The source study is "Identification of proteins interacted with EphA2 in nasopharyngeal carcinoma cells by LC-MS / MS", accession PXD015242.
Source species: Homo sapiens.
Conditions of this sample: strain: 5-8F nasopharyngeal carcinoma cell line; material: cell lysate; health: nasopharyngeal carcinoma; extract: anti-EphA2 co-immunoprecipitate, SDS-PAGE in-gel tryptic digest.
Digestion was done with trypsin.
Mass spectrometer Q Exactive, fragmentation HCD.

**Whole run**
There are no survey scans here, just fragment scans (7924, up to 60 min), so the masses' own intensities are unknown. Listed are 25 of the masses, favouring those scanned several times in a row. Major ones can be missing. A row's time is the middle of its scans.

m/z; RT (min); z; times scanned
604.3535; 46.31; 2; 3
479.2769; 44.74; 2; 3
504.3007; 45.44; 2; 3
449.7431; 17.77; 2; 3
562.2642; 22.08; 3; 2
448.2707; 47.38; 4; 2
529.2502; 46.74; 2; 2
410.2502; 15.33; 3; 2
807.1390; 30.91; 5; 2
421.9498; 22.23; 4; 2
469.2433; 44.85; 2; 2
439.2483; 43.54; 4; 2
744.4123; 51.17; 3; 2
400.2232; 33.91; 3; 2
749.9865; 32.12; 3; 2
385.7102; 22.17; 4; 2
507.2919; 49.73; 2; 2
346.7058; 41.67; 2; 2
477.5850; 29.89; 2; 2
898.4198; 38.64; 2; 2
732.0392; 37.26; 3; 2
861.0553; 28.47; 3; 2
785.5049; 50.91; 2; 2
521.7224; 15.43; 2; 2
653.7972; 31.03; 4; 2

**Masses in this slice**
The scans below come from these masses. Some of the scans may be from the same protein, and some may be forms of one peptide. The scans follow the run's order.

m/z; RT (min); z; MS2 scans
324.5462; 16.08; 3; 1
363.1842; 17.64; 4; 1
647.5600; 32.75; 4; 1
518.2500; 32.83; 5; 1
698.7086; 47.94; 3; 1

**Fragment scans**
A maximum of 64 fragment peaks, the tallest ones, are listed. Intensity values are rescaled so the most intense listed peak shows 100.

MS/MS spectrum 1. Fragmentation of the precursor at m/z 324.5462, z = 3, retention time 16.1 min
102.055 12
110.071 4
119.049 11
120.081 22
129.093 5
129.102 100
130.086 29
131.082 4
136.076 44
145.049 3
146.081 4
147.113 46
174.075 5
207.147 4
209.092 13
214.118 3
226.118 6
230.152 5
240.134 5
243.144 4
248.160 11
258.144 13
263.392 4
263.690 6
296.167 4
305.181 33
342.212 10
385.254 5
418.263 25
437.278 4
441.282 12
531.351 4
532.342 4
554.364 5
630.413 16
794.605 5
Annotated peaks: 129.10 y1-H2O; 130.09 y1-NH3; 147.11 y1; 214.12 b2; 230.15 y2-H2O; 243.14 internal NK; 248.16 y2; 305.18 y3; 342.21 b3; 418.26 y4; 441.28 b4; 531.35 y5; 554.36 b5; 630.41 y6
Peptide call: VNKVIIGTK [near certain]

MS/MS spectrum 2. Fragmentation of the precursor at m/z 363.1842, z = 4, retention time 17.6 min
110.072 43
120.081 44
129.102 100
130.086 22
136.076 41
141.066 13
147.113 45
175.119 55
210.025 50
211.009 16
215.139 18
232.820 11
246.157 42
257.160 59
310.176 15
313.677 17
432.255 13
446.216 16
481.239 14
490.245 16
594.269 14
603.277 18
Annotated peaks: no ion series assigned
Peptide call: unidentified

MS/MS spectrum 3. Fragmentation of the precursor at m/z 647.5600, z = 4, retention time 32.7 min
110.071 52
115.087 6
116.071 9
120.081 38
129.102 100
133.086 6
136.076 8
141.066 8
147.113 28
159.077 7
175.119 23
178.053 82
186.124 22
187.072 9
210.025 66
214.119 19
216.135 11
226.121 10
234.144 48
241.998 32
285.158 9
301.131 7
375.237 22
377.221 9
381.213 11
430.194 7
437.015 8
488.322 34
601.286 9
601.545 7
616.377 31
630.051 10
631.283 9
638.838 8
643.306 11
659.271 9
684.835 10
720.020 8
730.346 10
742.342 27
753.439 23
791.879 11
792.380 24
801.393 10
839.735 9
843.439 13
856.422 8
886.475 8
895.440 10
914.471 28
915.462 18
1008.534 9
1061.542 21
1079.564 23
Annotated peaks: no ion series assigned
Peptide call: none found

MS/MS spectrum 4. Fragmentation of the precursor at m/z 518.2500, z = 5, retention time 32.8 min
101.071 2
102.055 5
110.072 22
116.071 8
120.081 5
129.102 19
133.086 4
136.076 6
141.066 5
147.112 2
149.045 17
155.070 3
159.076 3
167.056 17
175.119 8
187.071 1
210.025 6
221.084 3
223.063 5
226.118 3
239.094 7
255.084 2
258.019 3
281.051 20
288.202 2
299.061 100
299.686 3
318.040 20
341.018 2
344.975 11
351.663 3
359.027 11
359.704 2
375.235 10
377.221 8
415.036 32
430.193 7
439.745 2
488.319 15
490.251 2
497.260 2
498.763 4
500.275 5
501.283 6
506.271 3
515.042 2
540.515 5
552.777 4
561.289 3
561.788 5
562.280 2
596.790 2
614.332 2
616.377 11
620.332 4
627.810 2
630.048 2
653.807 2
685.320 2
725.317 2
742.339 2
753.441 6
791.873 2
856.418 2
Annotated peaks: 101.07 immonium Q; 102.06 immonium E; 110.07 immonium H; 120.08 immonium F; 136.08 immonium Y; 159.08 a2; 175.12 y1; 187.07 b2; 288.20 y2; 299.69 y5-H2O 2+; 375.24 y3; 377.22 y6 2+; 430.19 b4; 488.32 y4; 490.25 y8-NH3 2+; 498.76 y8 2+; 552.78 b9 2+; 561.29 y9-H2O 2+; 616.38 y5; 627.81 y10 2+; 742.34 y12 2+; 753.44 y6; 791.87 y13 2+
Peptide call: ADKDYHFKVDNDE(me)NEHQLSLR [toss-up]; else ADKDYHFKVDND(me)ENEHQLSLR [long shot]; else ADKDYHFKVDNDENE(me)HQLSLR [long shot]

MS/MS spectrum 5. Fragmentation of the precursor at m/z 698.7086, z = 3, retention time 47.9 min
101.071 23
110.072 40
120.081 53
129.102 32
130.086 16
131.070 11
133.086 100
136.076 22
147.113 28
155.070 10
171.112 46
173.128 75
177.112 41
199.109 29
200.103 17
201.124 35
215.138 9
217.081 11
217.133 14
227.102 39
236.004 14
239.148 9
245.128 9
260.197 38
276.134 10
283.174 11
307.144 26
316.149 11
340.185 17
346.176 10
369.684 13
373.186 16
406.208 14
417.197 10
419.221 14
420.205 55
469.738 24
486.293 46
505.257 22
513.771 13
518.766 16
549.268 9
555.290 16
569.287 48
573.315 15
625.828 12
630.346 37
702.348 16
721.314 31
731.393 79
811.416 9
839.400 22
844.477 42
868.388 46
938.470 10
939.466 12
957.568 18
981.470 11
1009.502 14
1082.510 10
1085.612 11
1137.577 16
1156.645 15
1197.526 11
Annotated peaks: 101.07 a1; 120.08 immonium F; 136.08 immonium Y; 844.48 b7; 938.47 y8; 1009.50 y9; 1085.61 b9; 1137.58 y10; 1156.65 b10
Peptide call: QLVFNEILQAAYQLMVDV [long shot]

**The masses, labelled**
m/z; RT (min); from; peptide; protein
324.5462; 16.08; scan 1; VNKVIIGTK; EIF2B2
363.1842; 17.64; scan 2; not assigned; -
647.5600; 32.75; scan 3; not assigned; -
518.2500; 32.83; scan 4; ADKDYHFKVDNDE(me)NEHQLSLR (site uncertain); NPM1
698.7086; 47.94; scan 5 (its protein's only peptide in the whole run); QLVFNEILQAAYQLMVDV (only a guess); PUM1, if the peptide is right (rests on one peptide)